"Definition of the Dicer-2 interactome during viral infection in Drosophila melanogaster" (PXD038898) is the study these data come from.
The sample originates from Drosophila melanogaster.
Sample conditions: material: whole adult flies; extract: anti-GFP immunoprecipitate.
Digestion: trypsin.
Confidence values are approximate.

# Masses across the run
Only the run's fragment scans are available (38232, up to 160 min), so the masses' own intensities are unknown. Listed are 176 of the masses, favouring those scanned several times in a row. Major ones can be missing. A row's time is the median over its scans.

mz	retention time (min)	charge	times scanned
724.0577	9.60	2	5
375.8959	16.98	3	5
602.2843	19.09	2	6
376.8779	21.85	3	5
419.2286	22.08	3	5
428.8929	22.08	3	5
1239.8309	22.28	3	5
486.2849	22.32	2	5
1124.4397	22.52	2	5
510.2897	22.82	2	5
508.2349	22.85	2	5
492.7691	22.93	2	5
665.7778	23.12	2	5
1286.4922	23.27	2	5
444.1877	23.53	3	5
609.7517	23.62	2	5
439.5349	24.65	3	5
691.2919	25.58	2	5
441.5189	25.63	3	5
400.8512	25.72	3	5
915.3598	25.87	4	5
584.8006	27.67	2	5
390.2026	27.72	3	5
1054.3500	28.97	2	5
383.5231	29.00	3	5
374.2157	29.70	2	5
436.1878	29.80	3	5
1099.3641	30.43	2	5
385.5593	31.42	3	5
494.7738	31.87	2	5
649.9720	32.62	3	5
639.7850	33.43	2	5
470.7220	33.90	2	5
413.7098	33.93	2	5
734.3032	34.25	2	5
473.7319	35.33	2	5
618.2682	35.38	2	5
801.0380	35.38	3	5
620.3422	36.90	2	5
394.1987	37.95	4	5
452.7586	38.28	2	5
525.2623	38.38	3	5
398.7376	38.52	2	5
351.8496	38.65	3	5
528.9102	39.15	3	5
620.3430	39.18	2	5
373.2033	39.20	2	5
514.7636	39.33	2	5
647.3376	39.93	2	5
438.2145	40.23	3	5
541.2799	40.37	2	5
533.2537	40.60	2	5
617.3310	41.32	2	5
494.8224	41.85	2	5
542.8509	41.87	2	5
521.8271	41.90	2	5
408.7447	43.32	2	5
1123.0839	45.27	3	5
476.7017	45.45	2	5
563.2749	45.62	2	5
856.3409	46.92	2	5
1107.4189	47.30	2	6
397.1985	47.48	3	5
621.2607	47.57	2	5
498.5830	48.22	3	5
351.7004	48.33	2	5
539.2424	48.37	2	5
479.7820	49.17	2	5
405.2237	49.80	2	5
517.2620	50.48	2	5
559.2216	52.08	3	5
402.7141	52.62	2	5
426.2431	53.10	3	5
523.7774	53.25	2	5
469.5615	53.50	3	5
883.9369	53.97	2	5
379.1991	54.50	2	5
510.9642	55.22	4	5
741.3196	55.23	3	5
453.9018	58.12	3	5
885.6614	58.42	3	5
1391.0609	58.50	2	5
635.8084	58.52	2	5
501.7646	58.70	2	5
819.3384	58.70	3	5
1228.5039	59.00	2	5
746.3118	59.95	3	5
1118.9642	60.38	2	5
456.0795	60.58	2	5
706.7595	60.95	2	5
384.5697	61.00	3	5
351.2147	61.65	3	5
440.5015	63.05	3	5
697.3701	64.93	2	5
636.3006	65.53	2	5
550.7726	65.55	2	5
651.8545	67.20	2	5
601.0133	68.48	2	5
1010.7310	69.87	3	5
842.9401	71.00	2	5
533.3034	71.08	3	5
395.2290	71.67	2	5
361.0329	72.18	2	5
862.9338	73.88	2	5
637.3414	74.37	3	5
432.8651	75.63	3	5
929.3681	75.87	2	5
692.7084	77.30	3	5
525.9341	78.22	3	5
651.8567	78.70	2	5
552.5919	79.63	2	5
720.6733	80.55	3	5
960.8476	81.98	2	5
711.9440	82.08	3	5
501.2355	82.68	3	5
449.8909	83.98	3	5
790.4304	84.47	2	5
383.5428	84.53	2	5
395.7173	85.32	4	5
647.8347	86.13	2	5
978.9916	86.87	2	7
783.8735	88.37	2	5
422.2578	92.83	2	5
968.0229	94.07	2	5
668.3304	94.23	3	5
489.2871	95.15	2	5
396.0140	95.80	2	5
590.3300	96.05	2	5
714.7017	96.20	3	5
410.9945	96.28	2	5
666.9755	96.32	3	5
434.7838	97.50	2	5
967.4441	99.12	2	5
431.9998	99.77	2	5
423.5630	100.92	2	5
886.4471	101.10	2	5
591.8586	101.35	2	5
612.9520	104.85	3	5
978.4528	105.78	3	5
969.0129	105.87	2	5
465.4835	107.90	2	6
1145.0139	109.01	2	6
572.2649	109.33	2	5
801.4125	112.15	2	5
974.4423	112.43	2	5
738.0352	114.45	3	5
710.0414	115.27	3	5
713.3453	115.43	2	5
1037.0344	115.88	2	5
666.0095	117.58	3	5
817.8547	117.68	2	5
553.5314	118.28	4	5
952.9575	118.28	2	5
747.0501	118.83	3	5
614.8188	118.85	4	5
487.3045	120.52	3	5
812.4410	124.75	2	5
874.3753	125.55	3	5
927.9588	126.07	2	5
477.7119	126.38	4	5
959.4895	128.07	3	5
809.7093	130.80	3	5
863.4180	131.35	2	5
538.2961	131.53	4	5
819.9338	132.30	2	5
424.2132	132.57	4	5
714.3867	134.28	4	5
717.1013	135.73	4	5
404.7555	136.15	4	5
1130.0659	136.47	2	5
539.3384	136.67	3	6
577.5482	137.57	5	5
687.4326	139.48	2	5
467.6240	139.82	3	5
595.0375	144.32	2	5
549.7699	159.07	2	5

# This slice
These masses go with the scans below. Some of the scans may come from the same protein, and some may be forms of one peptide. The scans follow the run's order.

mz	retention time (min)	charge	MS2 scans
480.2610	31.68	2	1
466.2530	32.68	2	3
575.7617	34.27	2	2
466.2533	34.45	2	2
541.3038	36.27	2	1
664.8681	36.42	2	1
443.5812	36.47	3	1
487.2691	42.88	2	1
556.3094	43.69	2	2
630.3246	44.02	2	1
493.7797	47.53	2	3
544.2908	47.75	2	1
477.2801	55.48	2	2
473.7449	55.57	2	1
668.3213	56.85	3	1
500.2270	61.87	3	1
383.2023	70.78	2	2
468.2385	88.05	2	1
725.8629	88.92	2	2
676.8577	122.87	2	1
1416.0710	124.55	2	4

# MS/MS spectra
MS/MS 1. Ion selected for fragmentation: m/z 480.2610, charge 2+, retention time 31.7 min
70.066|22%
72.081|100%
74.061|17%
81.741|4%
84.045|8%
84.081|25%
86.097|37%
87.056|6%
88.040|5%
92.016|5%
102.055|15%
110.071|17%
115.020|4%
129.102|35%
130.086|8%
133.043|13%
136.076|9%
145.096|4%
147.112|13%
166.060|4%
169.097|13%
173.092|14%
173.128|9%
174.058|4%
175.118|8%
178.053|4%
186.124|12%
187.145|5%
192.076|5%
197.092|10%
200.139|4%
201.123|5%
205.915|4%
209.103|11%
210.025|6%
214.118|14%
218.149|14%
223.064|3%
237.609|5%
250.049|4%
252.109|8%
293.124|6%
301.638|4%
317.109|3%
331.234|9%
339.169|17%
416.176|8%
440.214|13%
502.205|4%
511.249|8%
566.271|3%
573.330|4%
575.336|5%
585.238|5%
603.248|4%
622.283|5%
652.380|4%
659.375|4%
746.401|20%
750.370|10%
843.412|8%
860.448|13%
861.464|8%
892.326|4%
Labelled peaks:
Imm-V	72.081
Imm-L/I	86.097
y1-H2O	129.102
Imm-K-NH3	84.081
y7	746.401
b2	214.118
y2	218.149
y8	860.448
y1	147.112
a2	186.124
b2-NH3	197.092
y3	331.234
b4	416.176
y1-NH3	130.086
y8-NH3	843.412
Imm-N	87.056
Imm-D	88.040
y2-NH3	201.123
y2-H2O	200.139
y6	659.375
internal NSD	317.109
Matches:
* VNSDNVIAK: 99%
Source protein: Transcriptional regulator ATRX homolog (XNP, Q9GQN5)

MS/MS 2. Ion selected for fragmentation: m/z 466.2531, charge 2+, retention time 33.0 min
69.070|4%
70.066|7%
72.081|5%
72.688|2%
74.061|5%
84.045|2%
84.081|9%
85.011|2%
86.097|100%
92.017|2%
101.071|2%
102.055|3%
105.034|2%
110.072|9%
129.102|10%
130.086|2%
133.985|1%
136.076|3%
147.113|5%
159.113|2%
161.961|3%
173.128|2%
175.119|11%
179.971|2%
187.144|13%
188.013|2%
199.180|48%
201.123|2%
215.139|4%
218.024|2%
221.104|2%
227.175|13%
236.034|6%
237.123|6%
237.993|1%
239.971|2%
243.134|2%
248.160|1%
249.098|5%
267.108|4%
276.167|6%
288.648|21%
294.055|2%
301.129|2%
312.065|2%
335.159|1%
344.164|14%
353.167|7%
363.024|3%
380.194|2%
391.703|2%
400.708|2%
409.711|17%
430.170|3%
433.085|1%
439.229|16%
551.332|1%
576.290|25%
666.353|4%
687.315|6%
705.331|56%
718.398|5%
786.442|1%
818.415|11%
Labelled peaks:
Imm-L/I	86.097
y5	705.331
a2	199.180
y4	576.290
y4++	288.648
y6++	409.711
y3	439.229
y5-H2O++	344.164
b2	227.175
y6	818.415
y1	175.119
Imm-H	110.072
y5++	353.167
y2	276.167
y5-H2O	687.315
internal EH-H2O	249.098
Imm-T	74.061
internal EH	267.108
internal IE-CO	215.139
Imm-Y	136.076
internal EHY	430.170
Imm-E	102.055
Imm-E-H2O	84.045
internal HY	301.129
internal IE	243.134
y6-H2O++	400.708
internal IEH	380.194
Matches:
* IIEHYTR: 95%
Source protein: RalA-binding protein 1 (Rlip, Q9VDG2)

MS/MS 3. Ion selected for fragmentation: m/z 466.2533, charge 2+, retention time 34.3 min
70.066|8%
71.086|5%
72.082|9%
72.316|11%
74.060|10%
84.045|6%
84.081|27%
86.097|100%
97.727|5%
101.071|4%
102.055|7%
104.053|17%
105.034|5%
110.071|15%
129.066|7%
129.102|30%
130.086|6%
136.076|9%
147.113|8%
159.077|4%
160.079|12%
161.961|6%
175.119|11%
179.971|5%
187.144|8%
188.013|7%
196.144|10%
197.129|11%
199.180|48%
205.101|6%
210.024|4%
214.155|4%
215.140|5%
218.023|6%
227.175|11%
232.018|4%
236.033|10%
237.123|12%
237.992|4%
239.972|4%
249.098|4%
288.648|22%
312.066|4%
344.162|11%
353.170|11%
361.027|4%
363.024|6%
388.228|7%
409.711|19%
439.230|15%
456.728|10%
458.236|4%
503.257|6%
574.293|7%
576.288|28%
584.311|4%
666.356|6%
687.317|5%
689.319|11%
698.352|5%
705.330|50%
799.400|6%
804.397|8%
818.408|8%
The same precursor as scan 2. Shared peaks include that scan's y1, y3, y4, y4++, y5, y5++, y6 and y6++.
Labelled peaks:
Imm-L/I	86.097
y5	705.330
a2	199.180
y4	576.288
y4++	288.648
y6++	409.711
y3	439.230
Imm-H	110.071
b2	227.175
y1	175.119
y5-H2O++	344.162
y5++	353.170
Imm-T	74.060
Imm-Y	136.076
y6	818.408
Imm-E	102.055
Imm-E-H2O	84.045
y5-H2O	687.317
Matches:
* IIEHYTR: 75%
* something unlisted: 25%
Source protein: RalA-binding protein 1 (Rlip, Q9VDG2), if the peptide is right
Another precursor seems to contribute: QIDADVNR, 2+, precursor 465.74. Ions: y3 388.228, y4 503.257, y5 574.293, y6 689.319

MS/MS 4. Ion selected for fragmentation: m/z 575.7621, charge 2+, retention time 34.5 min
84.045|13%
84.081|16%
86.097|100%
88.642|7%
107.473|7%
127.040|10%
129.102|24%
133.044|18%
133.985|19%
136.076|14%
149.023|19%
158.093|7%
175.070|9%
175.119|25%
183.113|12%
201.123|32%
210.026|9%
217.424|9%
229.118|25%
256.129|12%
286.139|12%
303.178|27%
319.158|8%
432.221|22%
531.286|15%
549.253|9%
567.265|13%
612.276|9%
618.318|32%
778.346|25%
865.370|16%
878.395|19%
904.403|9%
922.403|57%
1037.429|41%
Labelled peaks:
Imm-L/I	86.097
y8	922.403
y9	1037.429
y5	618.318
a2	201.123
y2	303.178
y1	175.119
b2	229.118
y6	778.346
y3	432.221
Imm-C(cam)	133.044
y7	865.370
y4	531.286
Imm-E-H2O	84.045
b3	286.139
y8-H2O	904.403
y1-NH3	158.093
Matches:
* LDGSC[Carbamidomethyl]SVEQR: 99%
Source protein: Transcriptional regulator ATRX homolog (XNP, Q9GQN5)

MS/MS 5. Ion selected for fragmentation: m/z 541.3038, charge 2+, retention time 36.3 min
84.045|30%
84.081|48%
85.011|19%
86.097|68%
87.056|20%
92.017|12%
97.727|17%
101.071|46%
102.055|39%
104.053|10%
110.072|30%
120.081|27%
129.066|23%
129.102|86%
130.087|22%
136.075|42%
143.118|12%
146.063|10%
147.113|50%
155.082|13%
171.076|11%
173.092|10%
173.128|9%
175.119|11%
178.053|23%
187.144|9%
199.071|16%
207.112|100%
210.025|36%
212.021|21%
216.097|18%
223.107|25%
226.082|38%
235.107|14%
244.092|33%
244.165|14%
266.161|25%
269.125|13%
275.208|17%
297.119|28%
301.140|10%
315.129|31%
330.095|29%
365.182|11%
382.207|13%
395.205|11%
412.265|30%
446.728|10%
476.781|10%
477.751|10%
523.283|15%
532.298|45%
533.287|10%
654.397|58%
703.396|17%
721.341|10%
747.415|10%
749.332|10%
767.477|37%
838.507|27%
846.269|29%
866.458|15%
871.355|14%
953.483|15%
Labelled peaks:
y1-H2O	129.102
Imm-L/I	86.097
y5	654.397
y1	147.113
Imm-K-NH3	84.081
precursor-H2O++	532.298
a1	102.055
b2-H2O	226.082
y6	767.477
b2	244.092
b3	315.129
Imm-E-H2O	84.045
Imm-H	110.072
y3	412.265
b3-H2O	297.119
y7	838.507
y1-NH3	130.087
Imm-N	87.056
a2	216.097
y2	275.208
b5-H2O	523.283
internal EHK	395.205
y8++	476.781
Matches:
* ENALLEHKK: 99%
Source protein: RalA-binding protein 1 (Rlip, Q9VDG2)

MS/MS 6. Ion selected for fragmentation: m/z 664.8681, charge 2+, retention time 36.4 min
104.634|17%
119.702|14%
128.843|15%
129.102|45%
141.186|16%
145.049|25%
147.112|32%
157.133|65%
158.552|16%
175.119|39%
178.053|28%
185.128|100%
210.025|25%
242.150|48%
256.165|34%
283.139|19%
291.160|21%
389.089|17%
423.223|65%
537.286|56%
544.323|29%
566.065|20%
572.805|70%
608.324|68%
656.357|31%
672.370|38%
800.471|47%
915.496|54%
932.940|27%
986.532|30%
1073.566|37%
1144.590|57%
Labelled peaks:
b2	185.128
y10++	572.805
y11++	608.324
a2	157.133
y10	1144.590
y9++	537.286
y7	915.496
internal QL	242.150
y6	800.471
y1	175.119
y5	672.370
y9	1073.566
b3	256.165
precursor-NH3++	656.357
y8	986.532
y4	544.323
Matches:
* LAASADKQQLQR: 99%
Source protein: Dementin, isoform H (Dmtn, E1JJ71)

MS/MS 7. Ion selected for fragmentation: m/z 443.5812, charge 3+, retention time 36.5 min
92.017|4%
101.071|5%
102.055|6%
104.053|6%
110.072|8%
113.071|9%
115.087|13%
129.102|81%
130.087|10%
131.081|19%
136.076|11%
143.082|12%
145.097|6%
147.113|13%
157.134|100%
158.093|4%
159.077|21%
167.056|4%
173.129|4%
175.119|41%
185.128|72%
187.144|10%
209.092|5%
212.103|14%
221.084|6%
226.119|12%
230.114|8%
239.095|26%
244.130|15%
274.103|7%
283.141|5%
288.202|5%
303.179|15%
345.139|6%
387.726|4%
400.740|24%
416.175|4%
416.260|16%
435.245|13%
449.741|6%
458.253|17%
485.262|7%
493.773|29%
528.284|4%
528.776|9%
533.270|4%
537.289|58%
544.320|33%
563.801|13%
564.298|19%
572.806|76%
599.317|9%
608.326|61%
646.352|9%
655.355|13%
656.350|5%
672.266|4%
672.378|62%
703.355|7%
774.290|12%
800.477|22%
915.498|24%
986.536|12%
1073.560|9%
Same neutral mass as scan 6, in a different charge state and at about the same time. Shared peaks include that scan's y5, y6, y7, y8, y9, y9++, y10++ and y11++.
Labelled peaks:
a2	157.134
y10++	572.806
b2	185.128
y5	672.378
y11++	608.326
y9++	537.289
y1	175.119
y4	544.320
y8++	493.773
y7	915.498
y6++	400.740
y6	800.477
internal AS	159.077
internal AS-CO	131.081
y10-NH3++	564.298
y7++	458.253
y3	416.260
y2	303.179
internal DK	244.130
internal AAS-H2O	212.103
internal AA-CO	115.087
y5-NH3	655.355
y10-H2O++	563.801
internal AA	143.082
y8	986.536
y11-H2O++	599.317
y9-NH3++	528.776
y9	1073.560
internal AAS	230.114
internal SAD	274.103
y8-NH3++	485.262
y7-NH3++	449.741
internal ASAD	345.139
Imm-Q	101.071
y9-H2O++	528.284
y1-NH3	158.093
Matches:
* LAASADKQQLQR: 99%
Source protein: Dementin, isoform H (Dmtn, E1JJ71)

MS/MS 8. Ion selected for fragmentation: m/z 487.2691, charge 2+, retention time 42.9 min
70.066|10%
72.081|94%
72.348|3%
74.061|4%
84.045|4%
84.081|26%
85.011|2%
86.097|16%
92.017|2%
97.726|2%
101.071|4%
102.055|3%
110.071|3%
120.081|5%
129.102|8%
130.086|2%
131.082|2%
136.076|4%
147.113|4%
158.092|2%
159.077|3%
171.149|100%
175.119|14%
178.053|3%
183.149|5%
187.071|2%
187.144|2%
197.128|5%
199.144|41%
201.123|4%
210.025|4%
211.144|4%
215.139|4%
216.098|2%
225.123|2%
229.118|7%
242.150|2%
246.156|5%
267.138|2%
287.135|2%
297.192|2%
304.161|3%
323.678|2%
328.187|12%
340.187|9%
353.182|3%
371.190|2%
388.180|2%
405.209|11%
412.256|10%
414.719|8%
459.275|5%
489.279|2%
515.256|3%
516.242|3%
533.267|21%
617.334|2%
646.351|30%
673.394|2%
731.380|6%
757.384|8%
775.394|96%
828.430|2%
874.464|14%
Labelled peaks:
a2	171.149
y6	775.394
Imm-V	72.081
b2	199.144
y5	646.351
y4	533.267
Imm-L/I	86.097
y7	874.464
y1	175.119
b3	328.187
y3	405.209
y6-H2O	757.384
internal VE	229.118
internal VE-CO	201.123
Imm-E-H2O	84.045
Imm-T	74.061
Imm-Q	101.071
y4-NH3	516.242
Imm-E	102.055
y4-H2O	515.256
internal EIQ-H2O	353.182
y2	304.161
internal EIQ	371.190
internal IQ	242.150
y2-NH3	287.135
y4++	267.138
y5++	323.678
y3-NH3	388.180
y1-NH3	158.092
Matches:
* VVEIQTER: 99%
Source protein: Spectrin beta chain (beta-Spec, M9PF16)
Another precursor seems to contribute: FPNQNVTR, 2+, precursor 488.25. Ions: y4 489.279, y5 617.334, y6 731.380, y7 828.430

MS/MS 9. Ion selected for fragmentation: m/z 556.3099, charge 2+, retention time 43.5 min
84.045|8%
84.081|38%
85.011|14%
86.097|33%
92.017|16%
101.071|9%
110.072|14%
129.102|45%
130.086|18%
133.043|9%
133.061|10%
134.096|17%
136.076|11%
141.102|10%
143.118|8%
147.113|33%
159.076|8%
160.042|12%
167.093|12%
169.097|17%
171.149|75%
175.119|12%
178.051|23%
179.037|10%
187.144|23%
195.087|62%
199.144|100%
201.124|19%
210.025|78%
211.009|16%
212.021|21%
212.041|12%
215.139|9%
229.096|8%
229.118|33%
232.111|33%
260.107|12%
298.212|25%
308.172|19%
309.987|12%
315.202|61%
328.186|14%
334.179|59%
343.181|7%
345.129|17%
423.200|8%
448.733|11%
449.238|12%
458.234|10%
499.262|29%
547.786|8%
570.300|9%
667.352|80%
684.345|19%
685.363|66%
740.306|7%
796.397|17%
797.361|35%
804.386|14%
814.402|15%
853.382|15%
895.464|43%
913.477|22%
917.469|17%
Labelled peaks:
b2	199.144
y6-H2O	667.352
a2	171.149
y6	685.363
y6-H2O++	334.179
y1-H2O	129.102
y8-H2O	895.464
Imm-K-NH3	84.081
y1	147.113
b3	298.212
y8	913.477
y1-NH3	130.086
y7-H2O	796.397
y7	814.402
internal VVE	328.186
Imm-H	110.072
Imm-E-H2O	84.045
y6++	343.181
Matches:
* VVVEDGKTHK: 90%
Source protein: Titin (sls, Q9I7U4)
Another precursor seems to contribute: GHLDKMDPAK, 2+, precursor 556.28. Ions: b2 195.087, b3 308.172, y3 315.202, b4 423.200, b7 797.361, y7 804.386, y8 917.469

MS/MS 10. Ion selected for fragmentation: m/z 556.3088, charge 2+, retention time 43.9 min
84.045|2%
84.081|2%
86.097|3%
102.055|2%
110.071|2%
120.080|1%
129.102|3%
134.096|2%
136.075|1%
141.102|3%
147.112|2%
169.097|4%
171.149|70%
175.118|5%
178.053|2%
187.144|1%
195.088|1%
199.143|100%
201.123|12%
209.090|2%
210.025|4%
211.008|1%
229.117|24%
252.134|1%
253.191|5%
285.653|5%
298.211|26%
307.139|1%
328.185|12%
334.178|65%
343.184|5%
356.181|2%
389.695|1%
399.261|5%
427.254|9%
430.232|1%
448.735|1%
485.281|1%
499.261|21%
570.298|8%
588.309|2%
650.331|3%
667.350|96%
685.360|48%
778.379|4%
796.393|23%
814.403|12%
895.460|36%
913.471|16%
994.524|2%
The same precursor as scan 9 and at about the same time. Shared peaks include scan 9's b2, b3, y1, y6, y6++, y7 and y8.
Labelled peaks:
b2	199.143
y6-H2O	667.350
a2	171.149
y6-H2O++	334.178
y6	685.360
y8-H2O	895.460
b3	298.211
internal VE	229.117
y7-H2O	796.393
y8	913.471
internal VE-CO	201.123
internal VVE	328.185
y7	814.403
b4	427.254
a4	399.261
y6++	343.184
y1-H2O	129.102
Imm-H	110.071
y9-H2O	994.524
Imm-E	102.055
Imm-E-H2O	84.045
Imm-K-NH3	84.081
y1	147.112
Matches:
* VVVEDGKTHK: 90%
Source protein: Titin (sls, Q9I7U4)

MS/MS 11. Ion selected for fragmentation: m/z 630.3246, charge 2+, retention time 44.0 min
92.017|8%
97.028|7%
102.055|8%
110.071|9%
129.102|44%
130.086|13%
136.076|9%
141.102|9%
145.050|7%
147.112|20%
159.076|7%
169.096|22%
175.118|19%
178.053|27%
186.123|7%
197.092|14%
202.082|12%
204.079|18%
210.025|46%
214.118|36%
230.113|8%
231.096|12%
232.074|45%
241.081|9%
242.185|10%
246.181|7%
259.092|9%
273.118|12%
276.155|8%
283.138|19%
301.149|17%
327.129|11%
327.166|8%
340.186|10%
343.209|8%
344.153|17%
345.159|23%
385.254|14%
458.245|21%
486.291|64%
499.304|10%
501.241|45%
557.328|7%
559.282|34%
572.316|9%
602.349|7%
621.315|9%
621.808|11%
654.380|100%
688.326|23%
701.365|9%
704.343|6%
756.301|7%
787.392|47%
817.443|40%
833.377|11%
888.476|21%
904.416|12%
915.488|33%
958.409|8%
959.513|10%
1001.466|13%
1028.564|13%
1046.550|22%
Labelled peaks:
y7	787.392
b2	232.074
y5	559.282
y8	915.488
y6	688.326
b3	345.159
y8++	458.245
y1	175.118
a2	204.079
y9	1028.564
precursor-NH3++	621.808
precursor-H2O++	621.315
b5	572.316
b6	701.365
Imm-E	102.055
Matches:
* C[Carbamidomethyl]AIKVEPSAER: 99%
Source protein: AP complex subunit beta (AP-1-2beta, Q24253)

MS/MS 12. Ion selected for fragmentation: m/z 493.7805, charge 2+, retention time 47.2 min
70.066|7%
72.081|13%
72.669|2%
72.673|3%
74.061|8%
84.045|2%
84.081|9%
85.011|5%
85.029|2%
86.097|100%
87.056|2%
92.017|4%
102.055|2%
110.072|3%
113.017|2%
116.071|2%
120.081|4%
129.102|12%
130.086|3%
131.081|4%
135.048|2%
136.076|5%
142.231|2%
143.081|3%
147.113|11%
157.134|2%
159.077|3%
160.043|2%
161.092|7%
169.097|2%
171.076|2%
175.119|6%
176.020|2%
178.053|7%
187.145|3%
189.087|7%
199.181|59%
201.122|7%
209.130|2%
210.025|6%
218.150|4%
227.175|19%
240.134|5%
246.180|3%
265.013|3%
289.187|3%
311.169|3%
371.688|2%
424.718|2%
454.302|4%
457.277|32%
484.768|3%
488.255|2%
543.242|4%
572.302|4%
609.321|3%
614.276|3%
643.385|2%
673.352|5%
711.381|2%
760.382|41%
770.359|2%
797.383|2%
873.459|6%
Labelled peaks:
Imm-L/I	86.097
a2	199.181
y8	760.382
y5	457.277
b2	227.175
y1-H2O	129.102
y1	147.113
Imm-K-NH3	84.081
Imm-T	74.061
Imm-P	70.066
y2-NH3	201.122
internal ST	189.087
internal ST-CO	161.092
y7	673.352
internal PAA	240.134
y6	572.302
y2	218.150
y3	289.187
y1-NH3	130.086
b6-H2O	609.321
internal PAAA	311.169
internal AA	143.081
y8-H2O++	371.688
internal PA	169.097
internal ST-H2O	171.076
Matches:
* LLSTDPAAAK: 99%
Source protein: AP complex subunit beta (AP-1-2beta, Q24253)

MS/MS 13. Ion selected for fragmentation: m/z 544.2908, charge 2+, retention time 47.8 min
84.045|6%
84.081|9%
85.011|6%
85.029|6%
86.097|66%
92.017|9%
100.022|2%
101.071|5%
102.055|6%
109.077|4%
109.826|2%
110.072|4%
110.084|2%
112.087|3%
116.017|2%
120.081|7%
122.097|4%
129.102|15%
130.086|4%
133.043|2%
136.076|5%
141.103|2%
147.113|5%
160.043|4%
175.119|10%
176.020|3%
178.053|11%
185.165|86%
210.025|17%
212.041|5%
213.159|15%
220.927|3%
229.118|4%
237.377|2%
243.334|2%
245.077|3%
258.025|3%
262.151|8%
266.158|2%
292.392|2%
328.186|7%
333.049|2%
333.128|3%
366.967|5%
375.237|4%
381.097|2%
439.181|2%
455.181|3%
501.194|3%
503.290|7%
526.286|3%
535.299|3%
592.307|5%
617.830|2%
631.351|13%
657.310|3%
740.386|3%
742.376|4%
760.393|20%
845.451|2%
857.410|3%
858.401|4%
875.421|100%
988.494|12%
Labelled peaks:
y7	875.421
a2	185.165
Imm-L/I	86.097
y6	760.393
b2	213.159
y5	631.351
y8	988.494
y1	175.119
y2	262.151
b3	328.186
y4	503.290
Imm-E	102.055
Imm-E-H2O	84.045
Imm-Q	101.071
y7-NH3	858.401
internal ID	229.118
y6-H2O	742.376
y3	375.237
internal DEQQ	501.194
y7-H2O	857.410
Imm-R-NH3	112.087
internal DE	245.077
Matches:
* VIDEQQISR: 99%
Source protein: Transcriptional regulator ATRX homolog (XNP, Q9GQN5)

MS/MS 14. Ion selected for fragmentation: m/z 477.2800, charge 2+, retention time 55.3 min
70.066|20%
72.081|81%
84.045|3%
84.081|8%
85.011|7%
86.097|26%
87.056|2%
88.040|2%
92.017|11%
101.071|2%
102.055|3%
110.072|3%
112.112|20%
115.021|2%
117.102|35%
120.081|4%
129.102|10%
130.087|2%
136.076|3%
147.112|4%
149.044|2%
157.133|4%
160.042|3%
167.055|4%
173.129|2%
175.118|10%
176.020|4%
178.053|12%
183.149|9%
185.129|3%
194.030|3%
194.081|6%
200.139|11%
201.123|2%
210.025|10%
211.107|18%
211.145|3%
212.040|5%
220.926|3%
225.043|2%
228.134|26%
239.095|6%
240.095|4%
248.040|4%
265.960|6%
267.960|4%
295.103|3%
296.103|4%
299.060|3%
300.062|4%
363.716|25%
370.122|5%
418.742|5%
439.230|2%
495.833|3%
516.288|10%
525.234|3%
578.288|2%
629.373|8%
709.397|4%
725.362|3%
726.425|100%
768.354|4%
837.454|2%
Labelled peaks:
y6	726.425
Imm-V	72.081
b2	228.134
Imm-L/I	86.097
y6++	363.716
Imm-P	70.066
b2-NH3	211.107
a2	200.139
y4	516.288
y1	175.118
internal PL-CO	183.149
y5	629.373
y6-NH3	709.397
Imm-Q-NH3	84.045
internal PL	211.145
Imm-N	87.056
internal PLNN	439.230
y7-NH3	837.454
Imm-Q	101.071
Matches:
* VQPLNNLR: 98%
Source protein: tyrosinase (Q27598)

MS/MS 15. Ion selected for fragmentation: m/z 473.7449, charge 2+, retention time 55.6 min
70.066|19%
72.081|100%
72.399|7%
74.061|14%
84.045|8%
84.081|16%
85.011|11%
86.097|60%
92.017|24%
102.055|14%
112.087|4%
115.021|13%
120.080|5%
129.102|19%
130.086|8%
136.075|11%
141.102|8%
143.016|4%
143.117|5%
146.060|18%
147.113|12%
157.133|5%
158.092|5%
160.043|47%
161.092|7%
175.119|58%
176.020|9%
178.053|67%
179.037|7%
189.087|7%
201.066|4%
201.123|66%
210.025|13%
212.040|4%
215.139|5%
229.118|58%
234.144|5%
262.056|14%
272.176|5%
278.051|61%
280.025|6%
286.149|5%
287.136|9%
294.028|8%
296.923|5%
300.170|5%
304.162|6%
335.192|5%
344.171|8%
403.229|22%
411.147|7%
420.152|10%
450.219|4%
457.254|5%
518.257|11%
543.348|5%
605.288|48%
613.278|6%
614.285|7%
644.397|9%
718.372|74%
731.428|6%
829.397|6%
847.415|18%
Labelled peaks:
Imm-V	72.081
y6	718.372
a2	201.123
Imm-L/I	86.097
y1	175.119
b2	229.118
y5	605.288
y3	403.229
y7	847.415
Imm-E	102.055
y4	518.257
y2-NH3	287.136
Imm-E-H2O	84.045
y2	304.162
y7-H2O	829.397
y2-H2O	286.149
y1-NH3	158.092
Imm-R-NH3	112.087
Matches:
* VEISDVER: 99%
Source protein: tyrosinase (Q27598)

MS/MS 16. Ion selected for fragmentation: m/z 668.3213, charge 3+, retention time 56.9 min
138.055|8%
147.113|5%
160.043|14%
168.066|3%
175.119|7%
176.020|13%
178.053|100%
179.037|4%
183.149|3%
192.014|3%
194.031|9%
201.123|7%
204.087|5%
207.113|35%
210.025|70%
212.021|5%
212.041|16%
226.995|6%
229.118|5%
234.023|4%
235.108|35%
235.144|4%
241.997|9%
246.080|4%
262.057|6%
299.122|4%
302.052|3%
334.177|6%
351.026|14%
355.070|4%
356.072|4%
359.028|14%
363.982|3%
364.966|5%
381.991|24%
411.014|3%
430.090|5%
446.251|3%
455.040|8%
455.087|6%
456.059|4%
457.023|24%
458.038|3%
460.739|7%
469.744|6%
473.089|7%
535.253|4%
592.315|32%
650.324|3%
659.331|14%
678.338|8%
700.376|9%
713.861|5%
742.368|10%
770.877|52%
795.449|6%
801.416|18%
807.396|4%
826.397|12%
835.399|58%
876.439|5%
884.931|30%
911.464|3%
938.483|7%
Labelled peaks:
y17++	835.399
y16++	770.877
a2	207.113
b2	235.108
y11++	592.315
y18++	884.931
y17-H2O++	826.397
y15++	742.368
y13++	678.338
y1	175.119
b3	334.177
y7-NH3	795.449
y14++	713.861
Matches:
* AYVEGGAGDGENAPVTPSRR: 90%
Source protein: Uncharacterized protein, isoform C (Dmel\CG30122, E1JGL8)

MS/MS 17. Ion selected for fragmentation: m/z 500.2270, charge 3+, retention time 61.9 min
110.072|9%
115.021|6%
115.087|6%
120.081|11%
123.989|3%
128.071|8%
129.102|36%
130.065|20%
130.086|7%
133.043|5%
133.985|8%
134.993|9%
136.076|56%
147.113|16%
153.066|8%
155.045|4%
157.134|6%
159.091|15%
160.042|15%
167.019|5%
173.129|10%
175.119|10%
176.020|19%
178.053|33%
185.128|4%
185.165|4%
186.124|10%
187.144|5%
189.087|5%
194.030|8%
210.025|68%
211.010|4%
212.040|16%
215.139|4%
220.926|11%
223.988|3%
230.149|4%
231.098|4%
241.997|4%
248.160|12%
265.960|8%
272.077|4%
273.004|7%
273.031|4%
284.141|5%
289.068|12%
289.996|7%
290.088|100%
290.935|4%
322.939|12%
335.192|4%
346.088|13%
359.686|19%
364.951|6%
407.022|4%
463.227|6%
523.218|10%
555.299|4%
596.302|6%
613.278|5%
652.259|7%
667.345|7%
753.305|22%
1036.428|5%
Labelled peaks:
Imm-Y	136.076
y1-H2O	129.102
y6	753.305
y1	147.113
Imm-W	159.091
y2	248.160
y4	523.218
y5	652.259
y1-NH3	130.086
b4	463.227
Imm-C(cam)	133.043
y8	1036.428
y2-H2O	230.149
Matches:
* YGKNPWTEC[Carbamidomethyl]DTK: 99%
Source protein: Miple (miple1, Q9Y0V9)

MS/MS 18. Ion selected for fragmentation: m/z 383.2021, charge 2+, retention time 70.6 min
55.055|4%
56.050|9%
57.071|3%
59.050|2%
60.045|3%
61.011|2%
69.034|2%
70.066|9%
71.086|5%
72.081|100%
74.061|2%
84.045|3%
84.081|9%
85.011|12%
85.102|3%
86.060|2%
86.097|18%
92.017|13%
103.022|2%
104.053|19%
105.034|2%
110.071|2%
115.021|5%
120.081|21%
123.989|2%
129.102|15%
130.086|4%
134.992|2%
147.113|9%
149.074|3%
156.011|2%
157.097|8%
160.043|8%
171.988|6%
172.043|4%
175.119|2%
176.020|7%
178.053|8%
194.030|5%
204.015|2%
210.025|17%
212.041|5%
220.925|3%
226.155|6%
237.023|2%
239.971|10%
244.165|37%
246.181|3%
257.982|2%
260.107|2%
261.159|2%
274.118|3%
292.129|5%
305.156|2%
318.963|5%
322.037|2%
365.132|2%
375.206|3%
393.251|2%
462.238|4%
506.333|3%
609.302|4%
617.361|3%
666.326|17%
Labelled peaks:
Imm-V	72.081
y2	244.165
Imm-F	120.081
Imm-M	104.053
y6	666.326
a2	129.102
Imm-P	70.066
y1	147.113
Imm-K-NH3	84.081
b2	157.097
y2-H2O	226.155
internal GFS	292.129
y1-NH3	130.086
y5	609.302
y4	462.238
y3	375.206
internal GFS-H2O	274.118
Imm-S	60.045
y5++	305.156
Matches:
* VGFSMPK: 99%
Source protein: Uncharacterized protein, isoform C (Dmel\CG30122, E1JGL8)

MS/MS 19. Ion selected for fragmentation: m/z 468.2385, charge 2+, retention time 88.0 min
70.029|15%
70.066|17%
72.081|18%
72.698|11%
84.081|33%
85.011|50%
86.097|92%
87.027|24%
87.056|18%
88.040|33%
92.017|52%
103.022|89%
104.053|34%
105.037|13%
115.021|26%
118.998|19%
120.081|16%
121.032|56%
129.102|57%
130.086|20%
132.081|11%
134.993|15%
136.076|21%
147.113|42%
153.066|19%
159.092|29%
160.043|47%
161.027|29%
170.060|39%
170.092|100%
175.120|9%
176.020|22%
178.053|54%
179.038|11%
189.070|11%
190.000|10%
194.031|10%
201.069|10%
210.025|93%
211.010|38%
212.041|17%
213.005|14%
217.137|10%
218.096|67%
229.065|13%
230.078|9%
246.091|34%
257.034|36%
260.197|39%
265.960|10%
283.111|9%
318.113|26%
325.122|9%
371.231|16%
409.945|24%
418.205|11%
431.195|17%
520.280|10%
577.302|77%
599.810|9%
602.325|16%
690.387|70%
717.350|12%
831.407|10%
Labelled peaks:
Imm-L/I	86.097
y5	577.302
y6	690.387
a2	218.096
y1-H2O	129.102
y1	147.113
y2	260.197
Imm-M	104.053
b2	246.091
Imm-K-NH3	84.081
internal GME	318.113
y1-NH3	130.086
a1	87.056
internal LGME	431.195
y3-H2O	371.231
b2-NH3	229.065
y4	520.280
Matches:
* NMLGMELK: 99%
Source protein: RalA-binding protein 1 (Rlip, Q9VDG2)

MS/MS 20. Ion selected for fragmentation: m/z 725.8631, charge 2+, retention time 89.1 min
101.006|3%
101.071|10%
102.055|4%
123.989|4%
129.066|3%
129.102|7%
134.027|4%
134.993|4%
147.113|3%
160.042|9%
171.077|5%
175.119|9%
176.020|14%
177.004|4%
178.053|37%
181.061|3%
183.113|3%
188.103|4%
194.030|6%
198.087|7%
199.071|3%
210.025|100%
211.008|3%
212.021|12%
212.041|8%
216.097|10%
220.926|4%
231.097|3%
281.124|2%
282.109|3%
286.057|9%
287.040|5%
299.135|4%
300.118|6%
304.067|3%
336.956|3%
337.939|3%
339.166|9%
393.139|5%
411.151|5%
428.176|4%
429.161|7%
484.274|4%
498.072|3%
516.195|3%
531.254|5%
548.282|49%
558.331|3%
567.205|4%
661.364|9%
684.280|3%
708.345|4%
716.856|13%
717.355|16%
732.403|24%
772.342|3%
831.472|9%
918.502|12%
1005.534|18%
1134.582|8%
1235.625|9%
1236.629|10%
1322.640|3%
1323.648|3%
Labelled peaks:
y4	548.282
y6	732.403
y9	1005.534
precursor-H2O++ iso1	717.355
precursor-H2O++	716.856
y8	918.502
a1	101.071
b2	216.097
y11 iso1	1236.629
y5	661.364
y11	1235.625
y7	831.472
y1	175.119
y10	1134.582
b4-NH3	429.161
b2-H2O	198.087
b3-NH3	300.118
y4-NH3	531.254
b3-H2O	299.135
a2	188.103
Imm-E	102.055
b4-H2O	428.176
b5-NH3	516.195
b8-H2O	772.342
internal TE	231.097
b2-NH3	199.071
Matches:
* QSTESSVAIPFER: 99%
Source protein: tyrosinase (Q27598)

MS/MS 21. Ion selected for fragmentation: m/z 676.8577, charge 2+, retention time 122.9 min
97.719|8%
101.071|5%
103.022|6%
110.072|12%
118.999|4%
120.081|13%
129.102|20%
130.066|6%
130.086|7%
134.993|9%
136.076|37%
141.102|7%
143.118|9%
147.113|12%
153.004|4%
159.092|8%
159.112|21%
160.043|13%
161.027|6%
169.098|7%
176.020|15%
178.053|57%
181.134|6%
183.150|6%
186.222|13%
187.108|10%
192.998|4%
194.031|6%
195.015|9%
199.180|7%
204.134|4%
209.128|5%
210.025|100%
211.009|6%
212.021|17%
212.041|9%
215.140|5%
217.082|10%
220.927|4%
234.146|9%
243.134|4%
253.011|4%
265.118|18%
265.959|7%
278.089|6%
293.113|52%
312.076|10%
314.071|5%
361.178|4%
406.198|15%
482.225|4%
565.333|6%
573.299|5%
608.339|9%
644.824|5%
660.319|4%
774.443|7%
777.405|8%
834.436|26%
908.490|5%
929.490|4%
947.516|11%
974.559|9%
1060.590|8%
Labelled peaks:
b2	293.113
Imm-Y	136.076
y8	834.436
y1-H2O	129.102
a2	265.118
b3	406.198
Imm-F	120.081
y1	147.113
y9	947.516
y2	234.146
y10	1060.590
y7	777.405
y1-NH3	130.086
y5	565.333
Matches:
* YELIGPDAFISK: 99%
Source protein: Uncharacterized protein, isoform C (Dmel\CG30122, E1JGL8)

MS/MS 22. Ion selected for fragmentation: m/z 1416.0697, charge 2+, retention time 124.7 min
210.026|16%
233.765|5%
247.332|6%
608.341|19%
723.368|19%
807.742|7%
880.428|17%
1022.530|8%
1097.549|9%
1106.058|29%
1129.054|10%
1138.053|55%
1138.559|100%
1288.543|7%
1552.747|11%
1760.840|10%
Labelled peaks: none made
Matches: not identified

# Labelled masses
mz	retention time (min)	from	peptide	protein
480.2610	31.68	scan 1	VNSDNVIAK	XNP
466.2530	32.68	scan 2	IIEHYTR	Rlip
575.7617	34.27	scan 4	LDGSC[Carbamidomethyl]SVEQR	XNP
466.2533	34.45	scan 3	IIEHYTR (uncertain)	Rlip, if the peptide is right
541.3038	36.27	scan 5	ENALLEHKK	Rlip
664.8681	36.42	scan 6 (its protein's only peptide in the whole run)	LAASADKQQLQR	Dmtn (rests on one peptide)
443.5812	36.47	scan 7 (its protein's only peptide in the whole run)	LAASADKQQLQR	Dmtn (rests on one peptide)
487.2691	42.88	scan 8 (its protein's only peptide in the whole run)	VVEIQTER	beta-Spec (rests on one peptide)
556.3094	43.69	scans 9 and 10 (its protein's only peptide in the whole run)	VVVEDGKTHK	sls (rests on one peptide)
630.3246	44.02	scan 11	C[Carbamidomethyl]AIKVEPSAER	AP-1-2beta
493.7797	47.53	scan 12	LLSTDPAAAK	AP-1-2beta
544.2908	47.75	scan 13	VIDEQQISR	XNP
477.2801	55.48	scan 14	VQPLNNLR	tyrosinase (Q27598)
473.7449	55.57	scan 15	VEISDVER	tyrosinase (Q27598)
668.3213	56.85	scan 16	AYVEGGAGDGENAPVTPSRR	Uncharacterized protein, isoform C (E1JGL8)
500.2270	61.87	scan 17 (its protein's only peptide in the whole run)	YGKNPWTEC[Carbamidomethyl]DTK	miple1 (rests on one peptide)
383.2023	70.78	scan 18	VGFSMPK	Uncharacterized protein, isoform C (E1JGL8)
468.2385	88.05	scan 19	NMLGMELK	Rlip
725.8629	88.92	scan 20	QSTESSVAIPFER	tyrosinase (Q27598)
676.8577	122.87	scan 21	YELIGPDAFISK	Uncharacterized protein, isoform C (E1JGL8)
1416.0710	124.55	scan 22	unassigned	-

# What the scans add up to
- Scans 1, 4 and 13: 3 peptides of Transcriptional regulator ATRX homolog (XNP, Q9GQN5). These scans cover residues 784-792, 966-975 and 1069-1077 of its 1311 residues.
- Scans 2, 5 and 19: 3 peptides of RalA-binding protein 1 (Rlip, Q9VDG2). These scans cover residues 584-607 of its 625 residues. Scan 3 may belong here too.
- Scans 11 and 12: 2 peptides of AP complex subunit beta (AP-1-2beta, Q24253). These scans cover residues 381-391 and 530-539 of its 921 residues.
- Scans 14, 15 and 20: 3 peptides of tyrosinase (Q27598). These scans cover residues 260-267, 306-313 and 551-563 of its 690 residues.
- Scans 16, 18 and 21: 3 peptides of Uncharacterized protein, isoform C (Dmel\CG30122, E1JGL8). These scans cover residues 38-57, 376-382 and 736-747 of its 1272 residues.